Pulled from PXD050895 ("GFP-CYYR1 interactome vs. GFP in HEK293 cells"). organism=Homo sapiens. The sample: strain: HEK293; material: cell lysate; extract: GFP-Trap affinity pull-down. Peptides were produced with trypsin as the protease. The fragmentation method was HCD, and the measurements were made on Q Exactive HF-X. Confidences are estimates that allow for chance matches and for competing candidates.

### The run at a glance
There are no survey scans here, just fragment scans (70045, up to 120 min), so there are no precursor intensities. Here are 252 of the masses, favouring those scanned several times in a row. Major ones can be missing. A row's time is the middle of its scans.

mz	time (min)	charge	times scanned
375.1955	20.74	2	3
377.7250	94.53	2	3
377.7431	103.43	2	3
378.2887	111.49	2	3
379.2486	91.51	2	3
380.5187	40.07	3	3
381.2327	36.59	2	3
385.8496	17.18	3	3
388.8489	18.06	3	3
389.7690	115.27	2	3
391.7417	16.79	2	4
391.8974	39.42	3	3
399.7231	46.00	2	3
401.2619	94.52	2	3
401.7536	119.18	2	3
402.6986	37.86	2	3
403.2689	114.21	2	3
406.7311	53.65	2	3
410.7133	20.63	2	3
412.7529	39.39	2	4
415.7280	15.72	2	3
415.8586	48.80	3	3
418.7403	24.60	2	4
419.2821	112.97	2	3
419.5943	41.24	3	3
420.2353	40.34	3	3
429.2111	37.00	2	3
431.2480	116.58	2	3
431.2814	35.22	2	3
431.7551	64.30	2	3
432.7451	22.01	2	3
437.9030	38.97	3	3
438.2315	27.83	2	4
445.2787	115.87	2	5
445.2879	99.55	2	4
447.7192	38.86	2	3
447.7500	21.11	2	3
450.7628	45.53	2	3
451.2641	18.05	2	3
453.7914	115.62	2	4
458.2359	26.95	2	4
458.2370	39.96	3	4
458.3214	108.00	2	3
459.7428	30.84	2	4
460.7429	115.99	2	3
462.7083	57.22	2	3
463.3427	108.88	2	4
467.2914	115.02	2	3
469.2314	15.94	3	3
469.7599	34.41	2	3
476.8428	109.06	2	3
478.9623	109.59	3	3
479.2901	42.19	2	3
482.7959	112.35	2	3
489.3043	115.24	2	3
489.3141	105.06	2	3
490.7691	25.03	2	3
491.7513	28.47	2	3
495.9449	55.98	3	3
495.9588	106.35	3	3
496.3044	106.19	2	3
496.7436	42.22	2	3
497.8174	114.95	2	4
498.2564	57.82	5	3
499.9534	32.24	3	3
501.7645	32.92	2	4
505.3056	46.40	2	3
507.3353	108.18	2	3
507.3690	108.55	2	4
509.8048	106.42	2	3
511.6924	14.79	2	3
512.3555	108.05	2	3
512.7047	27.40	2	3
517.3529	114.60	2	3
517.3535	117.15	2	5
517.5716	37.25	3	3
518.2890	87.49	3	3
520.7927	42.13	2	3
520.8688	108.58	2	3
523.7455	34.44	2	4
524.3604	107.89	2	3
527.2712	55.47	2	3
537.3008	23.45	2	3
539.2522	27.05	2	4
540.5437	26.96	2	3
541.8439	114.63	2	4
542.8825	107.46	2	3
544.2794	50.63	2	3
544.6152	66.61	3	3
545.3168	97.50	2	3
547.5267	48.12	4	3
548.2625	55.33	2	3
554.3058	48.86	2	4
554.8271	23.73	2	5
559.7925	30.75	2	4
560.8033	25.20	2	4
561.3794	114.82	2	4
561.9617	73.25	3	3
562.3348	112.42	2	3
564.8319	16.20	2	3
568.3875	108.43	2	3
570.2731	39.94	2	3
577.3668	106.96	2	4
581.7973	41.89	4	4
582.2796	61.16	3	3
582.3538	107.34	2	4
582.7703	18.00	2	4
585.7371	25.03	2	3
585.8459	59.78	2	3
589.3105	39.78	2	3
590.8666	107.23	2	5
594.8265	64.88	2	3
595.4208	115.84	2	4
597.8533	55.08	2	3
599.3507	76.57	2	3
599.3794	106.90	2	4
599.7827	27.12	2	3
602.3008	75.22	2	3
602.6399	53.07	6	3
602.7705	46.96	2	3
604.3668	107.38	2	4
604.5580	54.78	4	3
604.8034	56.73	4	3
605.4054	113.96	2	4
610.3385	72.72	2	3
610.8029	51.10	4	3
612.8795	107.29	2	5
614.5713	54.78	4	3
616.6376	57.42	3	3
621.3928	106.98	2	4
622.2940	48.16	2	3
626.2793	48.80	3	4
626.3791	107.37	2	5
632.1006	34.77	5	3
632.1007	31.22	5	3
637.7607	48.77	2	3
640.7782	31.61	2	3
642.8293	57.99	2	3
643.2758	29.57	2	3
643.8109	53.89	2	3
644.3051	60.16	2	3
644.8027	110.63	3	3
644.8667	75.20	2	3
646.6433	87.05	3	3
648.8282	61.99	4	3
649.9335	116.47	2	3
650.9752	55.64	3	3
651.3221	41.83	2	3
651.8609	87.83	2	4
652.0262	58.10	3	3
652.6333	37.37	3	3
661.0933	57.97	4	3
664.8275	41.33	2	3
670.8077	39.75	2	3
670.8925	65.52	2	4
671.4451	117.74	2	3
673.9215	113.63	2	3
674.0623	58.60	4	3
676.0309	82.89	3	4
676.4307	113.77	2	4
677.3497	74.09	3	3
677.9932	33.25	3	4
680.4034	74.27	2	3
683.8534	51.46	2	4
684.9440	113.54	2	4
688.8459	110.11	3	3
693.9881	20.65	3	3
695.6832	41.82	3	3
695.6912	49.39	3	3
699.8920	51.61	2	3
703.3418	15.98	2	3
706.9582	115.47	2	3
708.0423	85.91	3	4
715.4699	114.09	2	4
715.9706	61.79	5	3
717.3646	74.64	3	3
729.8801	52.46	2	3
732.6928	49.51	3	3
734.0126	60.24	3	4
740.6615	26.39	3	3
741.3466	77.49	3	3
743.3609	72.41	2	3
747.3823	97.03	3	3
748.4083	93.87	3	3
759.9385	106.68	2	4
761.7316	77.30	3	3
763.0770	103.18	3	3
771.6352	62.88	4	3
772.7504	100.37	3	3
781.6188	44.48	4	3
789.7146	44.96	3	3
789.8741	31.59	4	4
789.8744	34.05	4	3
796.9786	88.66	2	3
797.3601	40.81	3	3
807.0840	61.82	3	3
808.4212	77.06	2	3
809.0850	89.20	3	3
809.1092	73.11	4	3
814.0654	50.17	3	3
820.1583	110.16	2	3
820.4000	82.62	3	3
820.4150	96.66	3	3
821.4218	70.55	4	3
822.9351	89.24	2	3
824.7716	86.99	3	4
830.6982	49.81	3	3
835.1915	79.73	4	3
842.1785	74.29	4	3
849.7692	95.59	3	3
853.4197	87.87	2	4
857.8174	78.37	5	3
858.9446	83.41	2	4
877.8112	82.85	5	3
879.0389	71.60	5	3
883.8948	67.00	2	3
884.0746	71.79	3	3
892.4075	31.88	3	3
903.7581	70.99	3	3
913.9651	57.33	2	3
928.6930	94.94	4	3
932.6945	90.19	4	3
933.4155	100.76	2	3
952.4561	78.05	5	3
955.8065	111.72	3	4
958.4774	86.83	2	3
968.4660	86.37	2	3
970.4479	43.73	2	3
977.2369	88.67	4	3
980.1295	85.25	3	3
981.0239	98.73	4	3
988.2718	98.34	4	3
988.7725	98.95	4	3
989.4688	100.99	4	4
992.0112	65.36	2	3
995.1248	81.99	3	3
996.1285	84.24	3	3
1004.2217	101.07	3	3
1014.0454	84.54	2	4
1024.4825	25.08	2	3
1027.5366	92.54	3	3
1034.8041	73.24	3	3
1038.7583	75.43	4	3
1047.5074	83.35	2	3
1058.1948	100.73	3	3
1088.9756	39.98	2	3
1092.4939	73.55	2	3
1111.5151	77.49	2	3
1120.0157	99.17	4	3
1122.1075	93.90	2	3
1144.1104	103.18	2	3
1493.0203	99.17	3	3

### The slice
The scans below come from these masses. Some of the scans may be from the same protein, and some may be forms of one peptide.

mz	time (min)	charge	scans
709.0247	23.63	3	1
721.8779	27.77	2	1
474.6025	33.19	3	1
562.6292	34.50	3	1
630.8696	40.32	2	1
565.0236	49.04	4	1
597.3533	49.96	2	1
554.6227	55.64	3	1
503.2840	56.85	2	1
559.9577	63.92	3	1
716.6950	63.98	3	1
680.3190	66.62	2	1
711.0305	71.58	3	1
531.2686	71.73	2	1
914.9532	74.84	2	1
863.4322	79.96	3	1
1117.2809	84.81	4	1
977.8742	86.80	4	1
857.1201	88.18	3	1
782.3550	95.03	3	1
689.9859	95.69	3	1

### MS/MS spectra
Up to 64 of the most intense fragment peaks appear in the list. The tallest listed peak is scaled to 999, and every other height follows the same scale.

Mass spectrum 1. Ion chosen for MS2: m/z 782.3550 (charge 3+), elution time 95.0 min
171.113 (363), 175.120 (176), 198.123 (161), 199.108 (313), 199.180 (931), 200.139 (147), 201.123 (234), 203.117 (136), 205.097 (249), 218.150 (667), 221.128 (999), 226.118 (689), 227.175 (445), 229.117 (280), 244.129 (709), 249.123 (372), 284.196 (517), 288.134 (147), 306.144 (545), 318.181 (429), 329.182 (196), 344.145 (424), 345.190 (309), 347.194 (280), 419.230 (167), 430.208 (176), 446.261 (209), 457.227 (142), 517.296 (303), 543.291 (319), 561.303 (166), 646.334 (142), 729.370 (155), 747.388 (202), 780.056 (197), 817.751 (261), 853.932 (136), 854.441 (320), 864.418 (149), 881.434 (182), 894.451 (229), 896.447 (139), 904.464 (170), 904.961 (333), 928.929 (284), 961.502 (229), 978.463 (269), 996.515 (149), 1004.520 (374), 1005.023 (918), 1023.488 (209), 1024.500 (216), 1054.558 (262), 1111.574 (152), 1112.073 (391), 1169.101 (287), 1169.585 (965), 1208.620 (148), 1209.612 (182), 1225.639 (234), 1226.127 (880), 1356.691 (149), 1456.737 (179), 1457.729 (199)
Annotated peaks:
y1: 175.120
y14++: 864.418
y15++: 928.929
y8-H2O: 961.502
y16++: 978.463
Interpretation: M(ox)NQVEDEVFEEFCREIGVR
Probability correct: 0.60
From: Structural maintenance of chromosomes protein 1A (SMC1A, Q14683), if the peptide is right

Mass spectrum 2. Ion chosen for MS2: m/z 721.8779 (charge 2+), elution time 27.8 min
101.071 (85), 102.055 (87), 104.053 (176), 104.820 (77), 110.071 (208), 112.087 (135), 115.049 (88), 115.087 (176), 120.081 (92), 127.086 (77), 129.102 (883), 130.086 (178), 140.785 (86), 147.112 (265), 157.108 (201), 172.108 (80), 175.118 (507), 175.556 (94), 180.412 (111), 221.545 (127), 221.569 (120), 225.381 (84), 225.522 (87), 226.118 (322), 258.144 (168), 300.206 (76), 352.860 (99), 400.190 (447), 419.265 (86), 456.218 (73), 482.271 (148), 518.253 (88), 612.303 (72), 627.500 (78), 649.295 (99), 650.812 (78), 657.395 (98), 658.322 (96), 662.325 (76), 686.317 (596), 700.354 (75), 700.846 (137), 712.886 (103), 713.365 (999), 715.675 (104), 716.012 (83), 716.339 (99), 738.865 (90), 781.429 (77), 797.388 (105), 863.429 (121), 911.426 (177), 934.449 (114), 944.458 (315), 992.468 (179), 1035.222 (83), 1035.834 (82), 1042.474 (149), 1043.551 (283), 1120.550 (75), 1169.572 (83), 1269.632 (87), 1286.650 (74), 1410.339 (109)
Annotated peaks:
Imm-Q: 101.071
Imm-R-NH3: 112.087
y1-H2O: 157.108
y1: 175.118
b3: 400.190
y4-NH3: 482.271
b5: 662.325
parent-NH3++: 713.365
y7: 781.429
b8: 944.458
y9: 1043.551
b10: 1169.572
y11-NH3: 1269.632
y11: 1286.650
Interpretation: RQDVYGPQPQVR
Probability correct: 0.99
From: Catenin delta-1 (CTNND1, O60716)

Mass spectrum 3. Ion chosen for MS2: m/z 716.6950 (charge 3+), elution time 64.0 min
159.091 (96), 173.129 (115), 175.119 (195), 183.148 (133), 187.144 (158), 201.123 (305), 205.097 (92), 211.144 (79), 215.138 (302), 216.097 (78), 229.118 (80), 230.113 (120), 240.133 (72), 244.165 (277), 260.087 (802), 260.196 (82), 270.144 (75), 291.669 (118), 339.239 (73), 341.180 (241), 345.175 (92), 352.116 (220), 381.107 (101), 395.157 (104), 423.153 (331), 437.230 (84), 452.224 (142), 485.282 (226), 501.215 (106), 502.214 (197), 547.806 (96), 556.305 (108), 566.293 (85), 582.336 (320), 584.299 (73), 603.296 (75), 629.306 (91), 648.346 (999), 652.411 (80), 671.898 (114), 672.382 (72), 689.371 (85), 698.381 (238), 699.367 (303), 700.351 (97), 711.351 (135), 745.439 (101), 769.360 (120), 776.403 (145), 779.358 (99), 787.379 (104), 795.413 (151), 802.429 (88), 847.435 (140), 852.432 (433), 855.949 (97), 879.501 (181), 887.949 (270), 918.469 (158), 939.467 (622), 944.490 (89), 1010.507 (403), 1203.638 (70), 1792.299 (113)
Annotated peaks:
b3: 260.087
y2: 260.196
y12++: 671.898
y6: 745.439
y16++: 887.949
y17++: 944.490
Interpretation: SGDLGDMEPLKGTTPLM(ox)QKI with an M+1 precursor
Probability correct: 0.30
From: a variant or close relative of Catenin delta-1 (CTNND1, O60716), if the peptide is right

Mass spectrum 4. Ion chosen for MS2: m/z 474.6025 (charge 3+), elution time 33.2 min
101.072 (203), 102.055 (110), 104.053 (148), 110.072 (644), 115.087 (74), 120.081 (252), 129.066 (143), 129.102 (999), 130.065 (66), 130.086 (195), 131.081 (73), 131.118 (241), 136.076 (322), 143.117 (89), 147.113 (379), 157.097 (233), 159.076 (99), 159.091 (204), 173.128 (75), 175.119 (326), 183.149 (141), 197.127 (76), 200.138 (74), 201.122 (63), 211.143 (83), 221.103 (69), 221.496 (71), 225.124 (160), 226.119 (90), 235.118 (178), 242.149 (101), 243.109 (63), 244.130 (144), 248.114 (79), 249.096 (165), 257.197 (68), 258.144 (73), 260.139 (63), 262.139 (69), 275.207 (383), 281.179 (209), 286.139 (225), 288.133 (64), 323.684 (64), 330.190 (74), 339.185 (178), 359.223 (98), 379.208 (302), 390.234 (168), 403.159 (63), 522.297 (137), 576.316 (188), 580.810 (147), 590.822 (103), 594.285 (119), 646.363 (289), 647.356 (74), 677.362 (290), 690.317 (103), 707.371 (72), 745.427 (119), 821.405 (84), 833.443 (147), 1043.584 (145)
Annotated peaks:
Imm-Q: 101.072
Imm-H: 110.072
y1-H2O: 129.102
y1-NH3: 130.086
y1: 147.113
Imm-W: 159.091
b2-NH3: 225.124
b2: 242.149
y2-H2O: 257.197
internal GVT: 258.144
y2: 275.207
b6++: 323.684
y5++: 339.185
b3: 379.208
y3: 390.234
internal TWD: 403.159
y9++: 522.297
y4: 576.316
y10++: 590.822
b6: 646.363
y5: 677.362
b7: 745.427
y7: 833.443
y9: 1043.584
Interpretation: LQHPLGVTWDKK
Probability correct: 0.99
From: NHL repeat-containing protein 2 (NHLRC2, Q8NBF2)

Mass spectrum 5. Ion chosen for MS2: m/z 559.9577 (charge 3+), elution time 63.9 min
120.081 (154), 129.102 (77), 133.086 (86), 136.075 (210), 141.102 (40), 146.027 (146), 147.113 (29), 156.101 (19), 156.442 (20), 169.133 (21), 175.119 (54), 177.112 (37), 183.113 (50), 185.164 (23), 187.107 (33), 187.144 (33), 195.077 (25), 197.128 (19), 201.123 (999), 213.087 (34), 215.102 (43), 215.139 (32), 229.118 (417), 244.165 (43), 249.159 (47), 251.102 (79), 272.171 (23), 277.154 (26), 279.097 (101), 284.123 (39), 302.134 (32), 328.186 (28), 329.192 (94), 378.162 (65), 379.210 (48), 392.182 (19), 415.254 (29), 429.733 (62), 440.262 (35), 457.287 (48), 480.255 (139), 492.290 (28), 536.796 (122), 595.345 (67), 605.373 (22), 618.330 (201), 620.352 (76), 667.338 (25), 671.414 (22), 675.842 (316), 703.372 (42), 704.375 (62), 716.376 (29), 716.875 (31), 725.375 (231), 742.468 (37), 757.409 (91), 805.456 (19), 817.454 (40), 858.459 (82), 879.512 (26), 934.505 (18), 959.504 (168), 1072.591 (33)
Annotated peaks:
Imm-Y: 136.075
y1: 175.119
internal VD-CO: 187.107
internal IT-CO: 187.144
internal IT-H2O: 197.128
a2: 201.123
internal VD: 215.102
internal IT: 215.139
b2: 229.118
internal YI-CO: 249.159
internal DY-CO: 251.102
y2: 272.171
internal YI: 277.154
internal DY: 279.097
b3: 328.186
y3: 329.192
y6++: 379.210
internal DYI: 392.182
y7++: 429.733
y4-NH3: 440.262
y4: 457.287
y8++: 480.255
y9++: 536.796
y10++: 618.330
y5: 620.352
y11++: 675.842
y12-H2O++: 716.376
y12-H2O++ isotope: 716.875
y12++: 725.375
y6: 757.409
y7: 858.459
y8: 959.504
y9: 1072.591
Interpretation: DLVDYITTHYKGPR
Probability correct: 0.99
From: Mitochondrial-processing peptidase subunit beta (PMPCB, O75439)
Apparently also in the isolation window: LVHAALAEELGGPVHALAIQAR, charge 4, m/z 559.82; its peaks: b5 492.290, b6 605.373, y6 671.414, b8 805.456, y8 879.512

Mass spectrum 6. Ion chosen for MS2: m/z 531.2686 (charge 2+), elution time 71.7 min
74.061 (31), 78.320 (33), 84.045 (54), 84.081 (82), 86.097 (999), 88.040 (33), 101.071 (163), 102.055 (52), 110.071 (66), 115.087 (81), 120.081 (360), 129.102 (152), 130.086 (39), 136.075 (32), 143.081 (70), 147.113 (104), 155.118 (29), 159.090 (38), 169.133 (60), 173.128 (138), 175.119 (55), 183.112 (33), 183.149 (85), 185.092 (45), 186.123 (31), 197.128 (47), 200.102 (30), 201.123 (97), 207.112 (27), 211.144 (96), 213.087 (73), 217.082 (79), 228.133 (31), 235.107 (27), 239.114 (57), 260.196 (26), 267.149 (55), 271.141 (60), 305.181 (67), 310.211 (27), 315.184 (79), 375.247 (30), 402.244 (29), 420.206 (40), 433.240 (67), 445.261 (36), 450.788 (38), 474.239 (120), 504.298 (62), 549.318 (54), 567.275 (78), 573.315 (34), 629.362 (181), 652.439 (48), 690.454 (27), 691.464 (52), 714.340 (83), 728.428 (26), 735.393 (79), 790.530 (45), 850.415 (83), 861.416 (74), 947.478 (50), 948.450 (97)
Annotated peaks:
Imm-T: 74.061
Imm-K-NH3: 84.081
Imm-L/I: 86.097
Imm-D: 88.040
Imm-F: 120.081
y1-H2O: 129.102
y1-NH3: 130.086
y1: 147.113
a2: 173.128
b2-H2O: 183.112
b2: 201.123
internal SF-CO: 207.112
internal SF: 235.107
y3: 305.181
y4: 420.206
y5: 567.275
y6: 714.340
y7: 861.416
y8: 948.450
Interpretation: LSFFFDGTK
Probability correct: 0.99
From: NFATC2-interacting protein (NFATC2IP, Q8NCF5)

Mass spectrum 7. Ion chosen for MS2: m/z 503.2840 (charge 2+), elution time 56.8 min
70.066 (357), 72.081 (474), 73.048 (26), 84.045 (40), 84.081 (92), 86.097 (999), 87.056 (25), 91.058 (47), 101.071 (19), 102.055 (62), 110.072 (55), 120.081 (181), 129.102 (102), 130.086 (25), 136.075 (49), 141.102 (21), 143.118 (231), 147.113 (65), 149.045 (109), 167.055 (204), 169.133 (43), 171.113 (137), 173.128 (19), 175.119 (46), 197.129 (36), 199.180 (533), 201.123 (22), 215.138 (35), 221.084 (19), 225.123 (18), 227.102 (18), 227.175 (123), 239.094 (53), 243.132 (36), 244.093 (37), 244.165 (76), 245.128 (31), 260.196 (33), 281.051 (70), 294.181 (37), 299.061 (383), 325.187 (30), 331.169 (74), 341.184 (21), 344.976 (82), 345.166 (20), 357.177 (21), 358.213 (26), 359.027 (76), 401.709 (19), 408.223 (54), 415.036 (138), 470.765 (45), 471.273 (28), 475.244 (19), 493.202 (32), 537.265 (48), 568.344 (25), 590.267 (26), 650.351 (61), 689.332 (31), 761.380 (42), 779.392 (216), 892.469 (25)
Annotated peaks:
Imm-E-H2O: 84.045
Imm-K-NH3: 84.081
Imm-L/I: 86.097
Imm-N: 87.056
Imm-E: 102.055
Imm-F: 120.081
y1-H2O: 129.102
y1-NH3: 130.086
y1: 147.113
a2: 199.180
b2: 227.175
y2: 294.181
internal IEN: 357.177
y3: 408.223
y4: 537.265
y5: 650.351
y6-H2O: 761.380
y6: 779.392
y7: 892.469
Interpretation: LIEIENFK
Probability correct: 0.98
From: Structural maintenance of chromosomes protein 1A (SMC1A, Q14683)

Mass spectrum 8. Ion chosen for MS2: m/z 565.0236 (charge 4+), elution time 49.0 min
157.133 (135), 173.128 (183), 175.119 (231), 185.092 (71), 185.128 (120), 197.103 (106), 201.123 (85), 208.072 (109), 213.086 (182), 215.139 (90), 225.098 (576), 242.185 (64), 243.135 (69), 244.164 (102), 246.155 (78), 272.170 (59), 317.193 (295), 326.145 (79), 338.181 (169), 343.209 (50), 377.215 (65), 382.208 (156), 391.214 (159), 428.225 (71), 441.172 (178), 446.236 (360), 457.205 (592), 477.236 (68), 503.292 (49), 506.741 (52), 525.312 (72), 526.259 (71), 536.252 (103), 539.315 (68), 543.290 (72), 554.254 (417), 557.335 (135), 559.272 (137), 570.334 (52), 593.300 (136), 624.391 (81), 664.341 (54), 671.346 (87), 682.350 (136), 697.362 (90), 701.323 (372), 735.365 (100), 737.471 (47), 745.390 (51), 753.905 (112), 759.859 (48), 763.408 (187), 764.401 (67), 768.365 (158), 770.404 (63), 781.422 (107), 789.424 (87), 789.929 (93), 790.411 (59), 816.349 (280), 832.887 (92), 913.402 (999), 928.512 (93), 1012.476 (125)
Annotated peaks:
y1: 175.119
a2: 215.139
b2: 243.135
y2: 246.155
y3: 317.193
y4-H2O: 428.225
y4: 446.236
b9-H2O++: 543.290
y5: 593.300
b6-H2O: 682.350
b13-NH3++: 759.859
b13++: 768.365
b14++: 832.887
Interpretation: LESVRDKFQETSDEFEAAR
Probability correct: 0.90
From: Structural maintenance of chromosomes protein 1A (SMC1A, Q14683)

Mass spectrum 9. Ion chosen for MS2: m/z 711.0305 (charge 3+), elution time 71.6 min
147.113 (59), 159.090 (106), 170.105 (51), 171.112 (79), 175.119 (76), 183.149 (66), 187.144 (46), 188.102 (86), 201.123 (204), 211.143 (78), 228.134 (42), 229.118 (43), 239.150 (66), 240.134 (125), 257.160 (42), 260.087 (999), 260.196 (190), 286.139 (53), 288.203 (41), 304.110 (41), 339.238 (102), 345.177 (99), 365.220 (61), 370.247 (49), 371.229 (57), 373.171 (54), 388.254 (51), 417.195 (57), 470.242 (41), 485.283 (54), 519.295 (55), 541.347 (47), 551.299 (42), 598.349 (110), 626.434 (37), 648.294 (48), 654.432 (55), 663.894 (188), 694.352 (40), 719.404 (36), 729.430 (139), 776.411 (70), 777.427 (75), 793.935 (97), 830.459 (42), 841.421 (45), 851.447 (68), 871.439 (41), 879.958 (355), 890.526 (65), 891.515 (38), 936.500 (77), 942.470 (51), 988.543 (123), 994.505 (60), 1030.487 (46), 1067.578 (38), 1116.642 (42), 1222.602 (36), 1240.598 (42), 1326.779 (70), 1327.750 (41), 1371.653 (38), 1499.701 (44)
Annotated peaks:
internal LG: 171.112
internal PL-CO: 183.149
internal DL-CO: 201.123
internal PL: 211.143
internal DL: 229.118
internal QK: 257.160
b3: 260.087
y2: 260.196
internal GDL: 286.139
internal PLK: 339.238
a4: 345.177
y6++: 365.220
y3-H2O: 370.247
y3-NH3: 371.229
b4: 373.171
y3: 388.254
internal PLMQ: 470.242
y4: 519.295
y12++: 663.894
y13-H2O++: 719.404
y6: 729.430
y14++: 793.935
y15++: 851.447
y16-NH3++: 871.439
y16++: 879.958
y17++: 936.500
y9: 988.543
y10: 1116.642
y12: 1326.779
b15: 1499.701
Interpretation: SGDLGDMEPLKGTTPLMQKI
Probability correct: 0.99
From: a variant or close relative of Catenin delta-1 (CTNND1, O60716)

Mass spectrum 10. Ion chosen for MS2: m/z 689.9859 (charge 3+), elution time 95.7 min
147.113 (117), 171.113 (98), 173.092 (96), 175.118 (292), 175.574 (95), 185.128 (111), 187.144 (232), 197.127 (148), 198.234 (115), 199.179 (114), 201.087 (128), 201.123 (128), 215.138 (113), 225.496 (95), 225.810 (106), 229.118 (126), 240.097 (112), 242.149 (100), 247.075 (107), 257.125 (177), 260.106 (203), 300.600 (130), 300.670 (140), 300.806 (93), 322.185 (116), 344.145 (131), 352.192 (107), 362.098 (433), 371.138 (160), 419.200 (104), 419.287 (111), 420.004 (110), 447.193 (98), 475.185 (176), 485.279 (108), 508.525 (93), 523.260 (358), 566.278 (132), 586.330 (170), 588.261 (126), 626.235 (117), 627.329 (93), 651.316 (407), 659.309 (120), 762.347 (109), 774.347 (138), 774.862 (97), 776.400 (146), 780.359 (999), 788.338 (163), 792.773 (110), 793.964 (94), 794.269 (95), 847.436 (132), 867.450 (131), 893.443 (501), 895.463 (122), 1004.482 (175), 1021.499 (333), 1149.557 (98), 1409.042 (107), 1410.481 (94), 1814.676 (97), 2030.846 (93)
Annotated peaks:
internal AE-CO: 173.092
y1: 175.118
internal LA: 185.128
internal AE: 201.087
internal DL-CO: 201.123
internal DL: 229.118
internal QI: 242.149
b2: 247.075
internal QQ: 257.125
internal MQ: 260.106
y2: 322.185
internal DDL: 344.145
b3: 362.098
y3-NH3: 419.200
b4: 475.185
y4: 523.260
y9-H2O++: 566.278
b5: 588.261
y5: 651.316
b6: 659.309
y6-H2O: 762.347
y6: 780.359
b7: 788.338
y7: 893.443
y8-NH3: 1004.482
y8: 1021.499
y9: 1149.557
Interpretation: MDDLLAEMQQIEQSNFR
Probability correct: 0.99
From: Peroxisomal targeting signal 1 receptor (PEX5, P50542)

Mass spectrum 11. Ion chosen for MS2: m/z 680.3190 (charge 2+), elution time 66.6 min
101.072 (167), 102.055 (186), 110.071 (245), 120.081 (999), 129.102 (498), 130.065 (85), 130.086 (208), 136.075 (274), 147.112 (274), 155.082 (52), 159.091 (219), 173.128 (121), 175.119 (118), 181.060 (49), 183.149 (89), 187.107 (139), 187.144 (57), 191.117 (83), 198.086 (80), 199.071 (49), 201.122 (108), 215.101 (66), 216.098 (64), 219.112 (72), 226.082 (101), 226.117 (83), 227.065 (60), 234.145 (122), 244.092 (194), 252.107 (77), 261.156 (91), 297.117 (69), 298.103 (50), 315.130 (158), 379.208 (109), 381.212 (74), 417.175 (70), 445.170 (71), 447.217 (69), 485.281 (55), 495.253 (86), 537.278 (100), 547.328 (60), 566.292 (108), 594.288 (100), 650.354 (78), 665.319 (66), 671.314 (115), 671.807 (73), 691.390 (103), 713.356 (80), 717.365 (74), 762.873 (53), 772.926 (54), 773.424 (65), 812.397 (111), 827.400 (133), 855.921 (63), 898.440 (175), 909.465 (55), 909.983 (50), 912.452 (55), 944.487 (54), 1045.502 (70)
Annotated peaks:
a1: 101.072
Imm-F: 120.081
y1-H2O: 129.102
y1-NH3: 130.086
y1: 147.112
internal AF-CO: 191.117
a2: 216.098
internal AF: 219.112
b2-H2O: 226.082
b2-NH3: 227.065
y2: 234.145
b2: 244.092
b3-H2O: 297.117
b3-NH3: 298.103
b3: 315.130
y3: 381.212
b4-NH3: 445.170
y4: 495.253
y5: 566.292
parent-H2O++: 671.314
parent-NH3++: 671.807
y6: 713.356
y7: 827.400
y8: 898.440
y9: 1045.502
Interpretation: QDAFANFANFSK
Probability correct: 0.99
From: Clathrin interactor 1 (CLINT1, Q14677)

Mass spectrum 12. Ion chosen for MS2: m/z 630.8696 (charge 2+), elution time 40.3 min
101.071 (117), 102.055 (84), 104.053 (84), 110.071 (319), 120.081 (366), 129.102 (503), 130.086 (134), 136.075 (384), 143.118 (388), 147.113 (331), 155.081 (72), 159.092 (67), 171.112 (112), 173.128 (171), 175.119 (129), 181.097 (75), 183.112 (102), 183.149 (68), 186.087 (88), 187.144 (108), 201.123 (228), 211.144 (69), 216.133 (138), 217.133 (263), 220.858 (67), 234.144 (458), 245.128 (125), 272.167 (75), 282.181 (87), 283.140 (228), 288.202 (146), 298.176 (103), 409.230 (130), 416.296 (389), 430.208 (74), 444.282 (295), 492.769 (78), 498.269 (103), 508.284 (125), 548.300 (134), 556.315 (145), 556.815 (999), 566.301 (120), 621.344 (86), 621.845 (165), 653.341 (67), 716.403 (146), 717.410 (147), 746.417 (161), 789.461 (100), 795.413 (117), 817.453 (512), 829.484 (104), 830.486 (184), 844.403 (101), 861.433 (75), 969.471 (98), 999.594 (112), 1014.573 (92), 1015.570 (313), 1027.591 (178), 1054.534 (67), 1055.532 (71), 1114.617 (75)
Annotated peaks:
Imm-E: 102.055
y1-H2O: 129.102
y1-NH3: 130.086
Imm-Y: 136.075
y1: 147.113
y2-H2O: 216.133
y2: 234.144
internal APL: 282.181
internal PLS: 298.176
b7++: 409.230
y4: 444.282
b6: 746.417
a7: 789.461
b7: 817.453
a9: 999.594
b9: 1027.591
b10: 1114.617
Interpretation: REVVVYAPLSK
Probability correct: 0.90
From: Lymphoid-specific helicase (HELLS, Q9NRZ9)
Apparently also in the isolation window: FPGQLNADLRK, charge 2, m/z 629.85; its peaks: b2 245.128, y3 416.296, b4 430.208, y6 716.403, y7 829.484, y9 1014.573

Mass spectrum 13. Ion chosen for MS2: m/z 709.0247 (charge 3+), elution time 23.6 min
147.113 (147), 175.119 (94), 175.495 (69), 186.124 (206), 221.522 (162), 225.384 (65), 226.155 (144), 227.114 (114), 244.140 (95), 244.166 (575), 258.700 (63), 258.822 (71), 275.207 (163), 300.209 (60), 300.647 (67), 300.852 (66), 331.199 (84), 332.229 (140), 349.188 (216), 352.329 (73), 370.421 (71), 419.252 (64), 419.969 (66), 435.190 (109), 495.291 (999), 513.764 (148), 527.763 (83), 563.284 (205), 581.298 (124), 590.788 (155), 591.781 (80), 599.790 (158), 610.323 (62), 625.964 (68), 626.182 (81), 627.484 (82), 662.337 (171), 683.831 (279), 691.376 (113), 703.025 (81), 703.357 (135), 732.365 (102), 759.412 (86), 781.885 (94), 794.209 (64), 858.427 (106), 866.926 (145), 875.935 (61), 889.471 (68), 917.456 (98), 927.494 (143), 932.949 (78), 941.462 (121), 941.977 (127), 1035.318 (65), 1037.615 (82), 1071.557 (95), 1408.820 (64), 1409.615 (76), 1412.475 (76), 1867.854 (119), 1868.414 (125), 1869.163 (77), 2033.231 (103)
Annotated peaks:
y1: 147.113
y2-H2O: 226.155
b2-NH3: 227.114
b2: 244.140
y2: 244.166
b10++: 527.763
y5: 563.284
b12-H2O++: 590.788
b12++: 599.790
b6: 662.337
b14++: 683.831
parent-H2O+++: 703.025
parent-NH3+++: 703.357
b15++: 732.365
y7: 759.412
b16++: 781.885
b18-H2O++: 866.926
b18++: 875.935
b9: 917.456
y9: 927.494
b19-NH3++: 932.949
b19++: 941.462
y11: 1071.557
Interpretation: SRPPSHPSAHGSPAPVSTMPK
Probability correct: 0.99
From: Ataxin-2 (ATXN2, Q99700)

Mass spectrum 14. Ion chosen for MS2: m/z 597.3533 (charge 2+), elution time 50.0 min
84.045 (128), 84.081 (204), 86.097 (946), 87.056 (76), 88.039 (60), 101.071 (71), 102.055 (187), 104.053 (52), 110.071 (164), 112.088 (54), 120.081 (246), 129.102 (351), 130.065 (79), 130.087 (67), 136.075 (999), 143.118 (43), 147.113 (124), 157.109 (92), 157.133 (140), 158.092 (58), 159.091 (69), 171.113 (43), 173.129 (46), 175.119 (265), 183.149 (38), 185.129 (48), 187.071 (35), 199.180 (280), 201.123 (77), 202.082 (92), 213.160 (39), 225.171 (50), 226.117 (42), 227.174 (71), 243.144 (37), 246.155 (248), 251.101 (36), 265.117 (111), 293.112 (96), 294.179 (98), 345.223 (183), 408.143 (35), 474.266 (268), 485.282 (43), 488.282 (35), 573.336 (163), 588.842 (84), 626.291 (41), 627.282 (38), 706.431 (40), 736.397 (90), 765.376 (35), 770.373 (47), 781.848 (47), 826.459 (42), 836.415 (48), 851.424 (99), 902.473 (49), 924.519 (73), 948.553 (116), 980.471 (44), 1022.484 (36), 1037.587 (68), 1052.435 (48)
Annotated peaks:
Imm-E-H2O: 84.045
Imm-L/I: 86.097
Imm-E: 102.055
Imm-R-NH3: 112.088
y1-H2O: 157.109
y1-NH3: 158.092
y1: 175.119
y2: 246.155
y4: 488.282
parent-NH3++: 588.842
b6: 706.431
y8: 924.519
b8: 948.553
y9: 1037.587
Interpretation: RIPIPELEAR
Probability correct: 0.99
From: Mitochondrial-processing peptidase subunit beta (PMPCB, O75439)
Apparently also in the isolation window: NKDQGTYEDYVEGLR, charge 3, m/z 596.28; its peaks: b2 243.144, y3 345.223, y4 474.266, y5 573.336, y6 736.397, y7 851.424, y8 980.471

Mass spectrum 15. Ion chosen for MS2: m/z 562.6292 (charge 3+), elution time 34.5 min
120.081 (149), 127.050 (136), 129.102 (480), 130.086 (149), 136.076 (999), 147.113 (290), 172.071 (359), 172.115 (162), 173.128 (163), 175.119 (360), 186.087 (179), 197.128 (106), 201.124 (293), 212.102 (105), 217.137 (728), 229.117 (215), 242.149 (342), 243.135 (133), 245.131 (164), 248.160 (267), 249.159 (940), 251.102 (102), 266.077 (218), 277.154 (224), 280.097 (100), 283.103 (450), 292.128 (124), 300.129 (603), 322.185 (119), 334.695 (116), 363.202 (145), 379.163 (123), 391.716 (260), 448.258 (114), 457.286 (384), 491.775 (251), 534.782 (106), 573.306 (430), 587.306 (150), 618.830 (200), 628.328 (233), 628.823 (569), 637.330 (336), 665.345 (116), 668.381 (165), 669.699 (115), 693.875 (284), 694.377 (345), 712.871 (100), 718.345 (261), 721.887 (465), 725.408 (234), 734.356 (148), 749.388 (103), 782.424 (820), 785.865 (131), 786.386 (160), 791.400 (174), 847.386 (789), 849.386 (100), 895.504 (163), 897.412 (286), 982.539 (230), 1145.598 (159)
Annotated peaks:
y1-H2O: 129.102
y1-NH3: 130.086
Imm-Y: 136.076
y1: 147.113
b2: 172.071
internal SI-CO: 173.128
internal GQ: 186.087
internal SI: 201.124
internal PN: 212.102
internal QI: 242.149
internal YS: 251.102
b3-NH3: 283.103
internal QY: 292.128
b3: 300.129
y6++: 334.695
y7++: 363.202
internal QYS: 379.163
y8++: 391.716
y9++: 448.258
y4: 457.286
y10++: 491.775
y11++: 573.306
y12-H2O++: 628.328
y12-NH3++: 628.823
y12++: 637.330
y6: 668.381
y13++: 693.875
y13++ isotope: 694.377
y7: 725.408
y14-NH3++: 749.388
y8: 782.424
y9: 895.504
y10: 982.539
y11: 1145.598
Interpretation: NGQIQYSIGGPNPGRK
Probability correct: 0.99
From: NHL repeat-containing protein 2 (NHLRC2, Q8NBF2)

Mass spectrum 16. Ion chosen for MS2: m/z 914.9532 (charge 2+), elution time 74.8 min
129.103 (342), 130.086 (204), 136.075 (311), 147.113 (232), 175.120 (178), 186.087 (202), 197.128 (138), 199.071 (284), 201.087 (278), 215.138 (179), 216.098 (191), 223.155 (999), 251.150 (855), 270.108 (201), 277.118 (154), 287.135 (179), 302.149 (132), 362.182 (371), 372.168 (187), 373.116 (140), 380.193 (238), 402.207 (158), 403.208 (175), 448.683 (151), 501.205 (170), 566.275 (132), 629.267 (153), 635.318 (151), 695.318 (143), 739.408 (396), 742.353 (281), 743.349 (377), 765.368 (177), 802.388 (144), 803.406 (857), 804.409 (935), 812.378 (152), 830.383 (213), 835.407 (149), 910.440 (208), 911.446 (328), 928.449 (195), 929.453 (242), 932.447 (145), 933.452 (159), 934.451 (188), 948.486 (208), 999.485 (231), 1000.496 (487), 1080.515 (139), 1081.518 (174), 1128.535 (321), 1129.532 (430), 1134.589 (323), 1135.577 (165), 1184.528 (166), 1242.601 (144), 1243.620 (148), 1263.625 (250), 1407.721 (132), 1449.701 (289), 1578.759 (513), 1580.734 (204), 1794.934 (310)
Annotated peaks:
y1: 175.120
a2: 223.155
b2: 251.150
internal NTA: 287.135
b3-H2O: 362.182
b3: 380.193
b4: 566.275
b5: 695.318
y8: 835.407
y9: 948.486
y11: 1134.589
y12: 1263.625
y13: 1449.701
y14: 1578.759
Interpretation: HIEWESVLTNTAGCLR
Probability correct: 0.90
From: Catenin delta-1 (CTNND1, O60716)

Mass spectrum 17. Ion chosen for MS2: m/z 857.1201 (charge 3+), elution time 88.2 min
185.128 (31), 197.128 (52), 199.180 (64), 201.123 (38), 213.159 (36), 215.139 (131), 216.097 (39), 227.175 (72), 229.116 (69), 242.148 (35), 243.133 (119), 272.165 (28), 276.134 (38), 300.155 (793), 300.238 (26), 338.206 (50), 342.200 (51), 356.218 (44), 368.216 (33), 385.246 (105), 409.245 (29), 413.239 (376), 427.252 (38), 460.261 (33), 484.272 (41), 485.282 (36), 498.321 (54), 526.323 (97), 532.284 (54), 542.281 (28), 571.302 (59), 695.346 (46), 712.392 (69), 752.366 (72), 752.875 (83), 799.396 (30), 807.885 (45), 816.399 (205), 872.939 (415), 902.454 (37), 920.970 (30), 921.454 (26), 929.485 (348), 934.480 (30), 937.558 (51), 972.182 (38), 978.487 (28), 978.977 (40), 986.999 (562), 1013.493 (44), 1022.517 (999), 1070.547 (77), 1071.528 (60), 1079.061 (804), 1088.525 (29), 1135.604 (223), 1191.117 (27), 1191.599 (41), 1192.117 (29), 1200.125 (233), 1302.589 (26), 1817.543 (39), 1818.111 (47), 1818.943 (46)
Annotated peaks:
internal LA: 185.128
internal TL-H2O: 197.128
internal IL-CO: 199.180
internal VE-CO: 201.123
internal TL: 215.139
internal IL: 227.175
internal VE: 229.116
internal IQ: 242.148
internal EI: 243.133
a3: 272.165
b3: 300.155
internal EIL-H2O: 338.206
internal VEI: 342.200
internal EIL: 356.218
a4: 385.246
b4: 413.239
internal EILA: 427.252
y3: 460.261
b5: 526.323
y4-H2O: 571.302
y12++: 695.346
b7: 712.392
y13++: 752.366
y13++ isotope: 752.875
y14-NH3++: 807.885
y14++: 816.399
y15++: 872.939
y7: 902.454
y16-NH3++: 920.970
y16++: 929.485
y17-NH3++: 978.487
y17++: 986.999
y8-H2O: 1013.493
y18++: 1022.517
y19-NH3++: 1070.547
y19++: 1079.061
y9: 1088.525
y20++: 1135.604
y21-H2O++: 1191.117
y21-NH3++: 1191.599
y21++: 1200.125
Interpretation: AVEILADIIQNSTLGEAEIERER
Probability correct: 0.99
From: Mitochondrial-processing peptidase subunit beta (PMPCB, O75439)

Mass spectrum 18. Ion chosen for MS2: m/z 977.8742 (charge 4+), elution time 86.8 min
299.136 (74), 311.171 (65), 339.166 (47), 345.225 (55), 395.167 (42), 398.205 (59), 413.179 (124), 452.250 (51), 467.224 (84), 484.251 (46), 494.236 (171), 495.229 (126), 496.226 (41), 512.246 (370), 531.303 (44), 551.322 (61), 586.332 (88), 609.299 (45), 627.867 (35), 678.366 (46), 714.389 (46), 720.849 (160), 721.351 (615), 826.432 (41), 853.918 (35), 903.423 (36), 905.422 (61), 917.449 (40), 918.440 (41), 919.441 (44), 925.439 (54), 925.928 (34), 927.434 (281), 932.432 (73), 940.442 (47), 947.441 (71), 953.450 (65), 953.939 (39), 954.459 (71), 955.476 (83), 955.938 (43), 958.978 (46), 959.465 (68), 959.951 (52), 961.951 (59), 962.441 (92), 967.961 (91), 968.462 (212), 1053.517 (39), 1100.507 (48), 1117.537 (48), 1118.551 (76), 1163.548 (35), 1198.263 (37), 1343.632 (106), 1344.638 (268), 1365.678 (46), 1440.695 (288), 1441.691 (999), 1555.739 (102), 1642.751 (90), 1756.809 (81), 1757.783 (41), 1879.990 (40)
Annotated peaks: none made
Interpretation: no peptide assigned
A peptide near this m/z would explain some peaks: VPNSNPPEYEFFWGLR, charge 2, m/z 976.47; its peaks: b3 311.171, y3 345.225, b4 398.205, b5 512.246, y4 531.303, b6 609.299, y11 1440.695

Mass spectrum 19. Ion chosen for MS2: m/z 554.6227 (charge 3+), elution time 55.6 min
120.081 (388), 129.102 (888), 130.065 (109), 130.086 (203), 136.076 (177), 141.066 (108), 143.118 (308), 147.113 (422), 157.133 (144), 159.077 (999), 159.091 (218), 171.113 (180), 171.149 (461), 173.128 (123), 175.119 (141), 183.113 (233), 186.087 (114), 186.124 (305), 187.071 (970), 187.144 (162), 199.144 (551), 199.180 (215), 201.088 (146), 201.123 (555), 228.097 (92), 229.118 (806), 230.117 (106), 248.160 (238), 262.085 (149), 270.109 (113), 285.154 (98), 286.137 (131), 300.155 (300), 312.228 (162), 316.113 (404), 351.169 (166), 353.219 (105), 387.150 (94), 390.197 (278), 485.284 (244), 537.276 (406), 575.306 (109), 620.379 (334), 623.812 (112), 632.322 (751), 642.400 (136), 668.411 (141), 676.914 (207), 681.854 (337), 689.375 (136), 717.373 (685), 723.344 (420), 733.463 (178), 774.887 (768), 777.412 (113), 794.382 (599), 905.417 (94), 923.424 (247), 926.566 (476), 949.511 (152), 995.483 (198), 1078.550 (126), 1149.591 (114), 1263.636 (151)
Annotated peaks:
y1-H2O: 129.102
y1-NH3: 130.086
y1: 147.113
a2: 201.123
b2: 229.118
y2: 248.160
internal AVN: 285.154
internal DAV: 286.137
b3: 300.155
y3: 351.169
y11-NH3++: 623.812
y11++: 632.322
y12++: 681.854
y13++: 717.373
y14++: 774.887
y8: 949.511
y9: 1078.550
y10: 1149.591
y11: 1263.636
Interpretation: IDAVNAETIREVCTK
Probability correct: 0.99
From: Mitochondrial-processing peptidase subunit beta (PMPCB, O75439)

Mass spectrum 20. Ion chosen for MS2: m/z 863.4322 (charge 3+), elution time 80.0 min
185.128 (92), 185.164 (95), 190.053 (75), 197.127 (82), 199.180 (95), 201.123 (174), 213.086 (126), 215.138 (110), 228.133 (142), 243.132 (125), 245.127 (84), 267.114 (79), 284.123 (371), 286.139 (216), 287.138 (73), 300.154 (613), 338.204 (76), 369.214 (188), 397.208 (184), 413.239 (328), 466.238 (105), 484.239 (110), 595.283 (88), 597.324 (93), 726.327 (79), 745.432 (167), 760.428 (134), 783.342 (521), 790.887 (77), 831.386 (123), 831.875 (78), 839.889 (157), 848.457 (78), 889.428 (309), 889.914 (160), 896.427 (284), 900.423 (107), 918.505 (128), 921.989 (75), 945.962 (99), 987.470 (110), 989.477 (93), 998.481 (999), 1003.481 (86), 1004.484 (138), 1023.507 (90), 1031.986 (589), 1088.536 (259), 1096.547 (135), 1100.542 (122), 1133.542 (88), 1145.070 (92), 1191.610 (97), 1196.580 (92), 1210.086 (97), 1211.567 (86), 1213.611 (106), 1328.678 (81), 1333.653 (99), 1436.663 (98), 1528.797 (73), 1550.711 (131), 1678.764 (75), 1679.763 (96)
Annotated peaks:
internal LGD: 286.139
y2-NH3: 287.138
b3: 300.154
b4: 413.239
y14++: 839.889
y15++: 889.428
y16++: 945.962
y8-NH3: 987.470
y17++: 1003.481
y18++: 1031.986
y19++: 1088.536
y9: 1133.542
y20++: 1145.070
y11: 1333.653
y12: 1436.663
y13: 1550.711
y14: 1678.764
y14 isotope: 1679.763
Interpretation: AVELLGDIVQNCSLEDSQIEKER
Probability correct: 0.99
From: Cytochrome b-c1 complex subunit 1, mitochondrial (UQCRC1, P31930)

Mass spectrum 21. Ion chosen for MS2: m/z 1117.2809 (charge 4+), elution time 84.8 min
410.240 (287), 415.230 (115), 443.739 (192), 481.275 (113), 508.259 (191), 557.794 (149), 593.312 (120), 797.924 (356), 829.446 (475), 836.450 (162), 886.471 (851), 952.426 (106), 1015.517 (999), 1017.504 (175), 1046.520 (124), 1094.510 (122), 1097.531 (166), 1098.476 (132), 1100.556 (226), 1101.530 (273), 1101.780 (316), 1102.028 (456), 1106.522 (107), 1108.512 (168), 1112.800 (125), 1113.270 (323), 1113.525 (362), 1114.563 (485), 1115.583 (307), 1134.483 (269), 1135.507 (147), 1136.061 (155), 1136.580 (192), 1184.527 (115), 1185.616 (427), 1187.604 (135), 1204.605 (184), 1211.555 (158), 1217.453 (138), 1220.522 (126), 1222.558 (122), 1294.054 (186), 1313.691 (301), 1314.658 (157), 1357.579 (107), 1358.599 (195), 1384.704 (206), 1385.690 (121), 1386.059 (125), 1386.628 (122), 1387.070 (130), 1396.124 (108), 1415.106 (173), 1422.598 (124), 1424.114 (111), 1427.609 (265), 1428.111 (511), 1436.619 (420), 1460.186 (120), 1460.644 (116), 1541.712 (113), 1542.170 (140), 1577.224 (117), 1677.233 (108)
Annotated peaks:
internal PLAQ: 410.240
y7++: 415.230
y8++: 443.739
internal PLAQA: 481.275
y9++: 508.259
y10++: 557.794
y11++: 593.312
y15++: 797.924
y7: 829.446
y8: 886.471
y9: 1015.517
b29+++: 1094.510
b18++: 1098.476
y21++: 1100.556
parent-H2O++++: 1112.800
y10: 1114.563
b20++: 1184.527
y11: 1185.616
y23++: 1204.605
y12: 1313.691
b23++: 1357.579
y13: 1384.704
b25-H2O++: 1427.609
b25-NH3++: 1428.111
b25++: 1436.619
b27++: 1541.712
b28++: 1577.224
Interpretation: EMQENDASM(ox)RDVVFNYLHATAFQGTPLAQAVEGPSENVRK
Probability correct: 0.55
Alternative assignments: EM(ox)QENDASMRDVVFNYLHATAFQGTPLAQAVEGPSENVRK - 0.30
From: Cytochrome b-c1 complex subunit 1, mitochondrial (UQCRC1, P31930)

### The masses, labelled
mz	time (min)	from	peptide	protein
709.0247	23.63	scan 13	SRPPSHPSAHGSPAPVSTMPK	ATXN2
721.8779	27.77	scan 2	RQDVYGPQPQVR	CTNND1
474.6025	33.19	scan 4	LQHPLGVTWDKK	NHLRC2
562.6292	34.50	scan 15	NGQIQYSIGGPNPGRK	NHLRC2
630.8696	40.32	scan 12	REVVVYAPLSK	HELLS
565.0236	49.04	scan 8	LESVRDKFQETSDEFEAAR	SMC1A
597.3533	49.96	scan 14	RIPIPELEAR	PMPCB
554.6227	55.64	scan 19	IDAVNAETIREVCTK	PMPCB
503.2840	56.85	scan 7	LIEIENFK	SMC1A
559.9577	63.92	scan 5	DLVDYITTHYKGPR	PMPCB
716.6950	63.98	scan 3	SGDLGDMEPLKGTTPLM(ox)QKI with an M+1 precursor (only a guess)	a variant or close relative of CTNND1, if the peptide is right
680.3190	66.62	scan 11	QDAFANFANFSK	CLINT1
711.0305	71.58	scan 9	SGDLGDMEPLKGTTPLMQKI	a variant or close relative of CTNND1
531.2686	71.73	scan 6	LSFFFDGTK	NFATC2IP
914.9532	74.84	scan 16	HIEWESVLTNTAGCLR	CTNND1
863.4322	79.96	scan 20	AVELLGDIVQNCSLEDSQIEKER	UQCRC1
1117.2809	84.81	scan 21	EMQENDASM(ox)RDVVFNYLHATAFQGTPLAQAVEGPSENVRK (site uncertain)	UQCRC1
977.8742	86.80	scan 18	no label	-
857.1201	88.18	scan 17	AVEILADIIQNSTLGEAEIERER	PMPCB
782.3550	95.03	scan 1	M(ox)NQVEDEVFEEFCREIGVR (uncertain)	SMC1A, if the peptide is right
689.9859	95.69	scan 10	MDDLLAEMQQIEQSNFR	PEX5

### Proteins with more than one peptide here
- Scans 2, 9 and 16: 3 peptides of Catenin delta-1 (CTNND1, O60716) or of its close relatives. Scan 3 may belong here too.
- Scans 4 and 15: 2 peptides of NHL repeat-containing protein 2 (NHLRC2, Q8NBF2). These scans cover residues 254-269 and 474-485 of its 726 residues.
- Scans 5, 14, 17 and 19: 4 peptides of Mitochondrial-processing peptidase subunit beta (PMPCB, O75439). These scans cover residues 153-175, 225-238 and 432-456 of its 489 residues.
- Scans 7 and 8: 2 peptides of Structural maintenance of chromosomes protein 1A (SMC1A, Q14683). These scans cover residues 6-13 and 1031-1049 of its 1233 residues. Scan 1 may belong here too.
- Scans 20 and 21: 2 peptides of Cytochrome b-c1 complex subunit 1, mitochondrial (UQCRC1, P31930). These scans cover residues 143-165 and 171-210 of its 480 residues.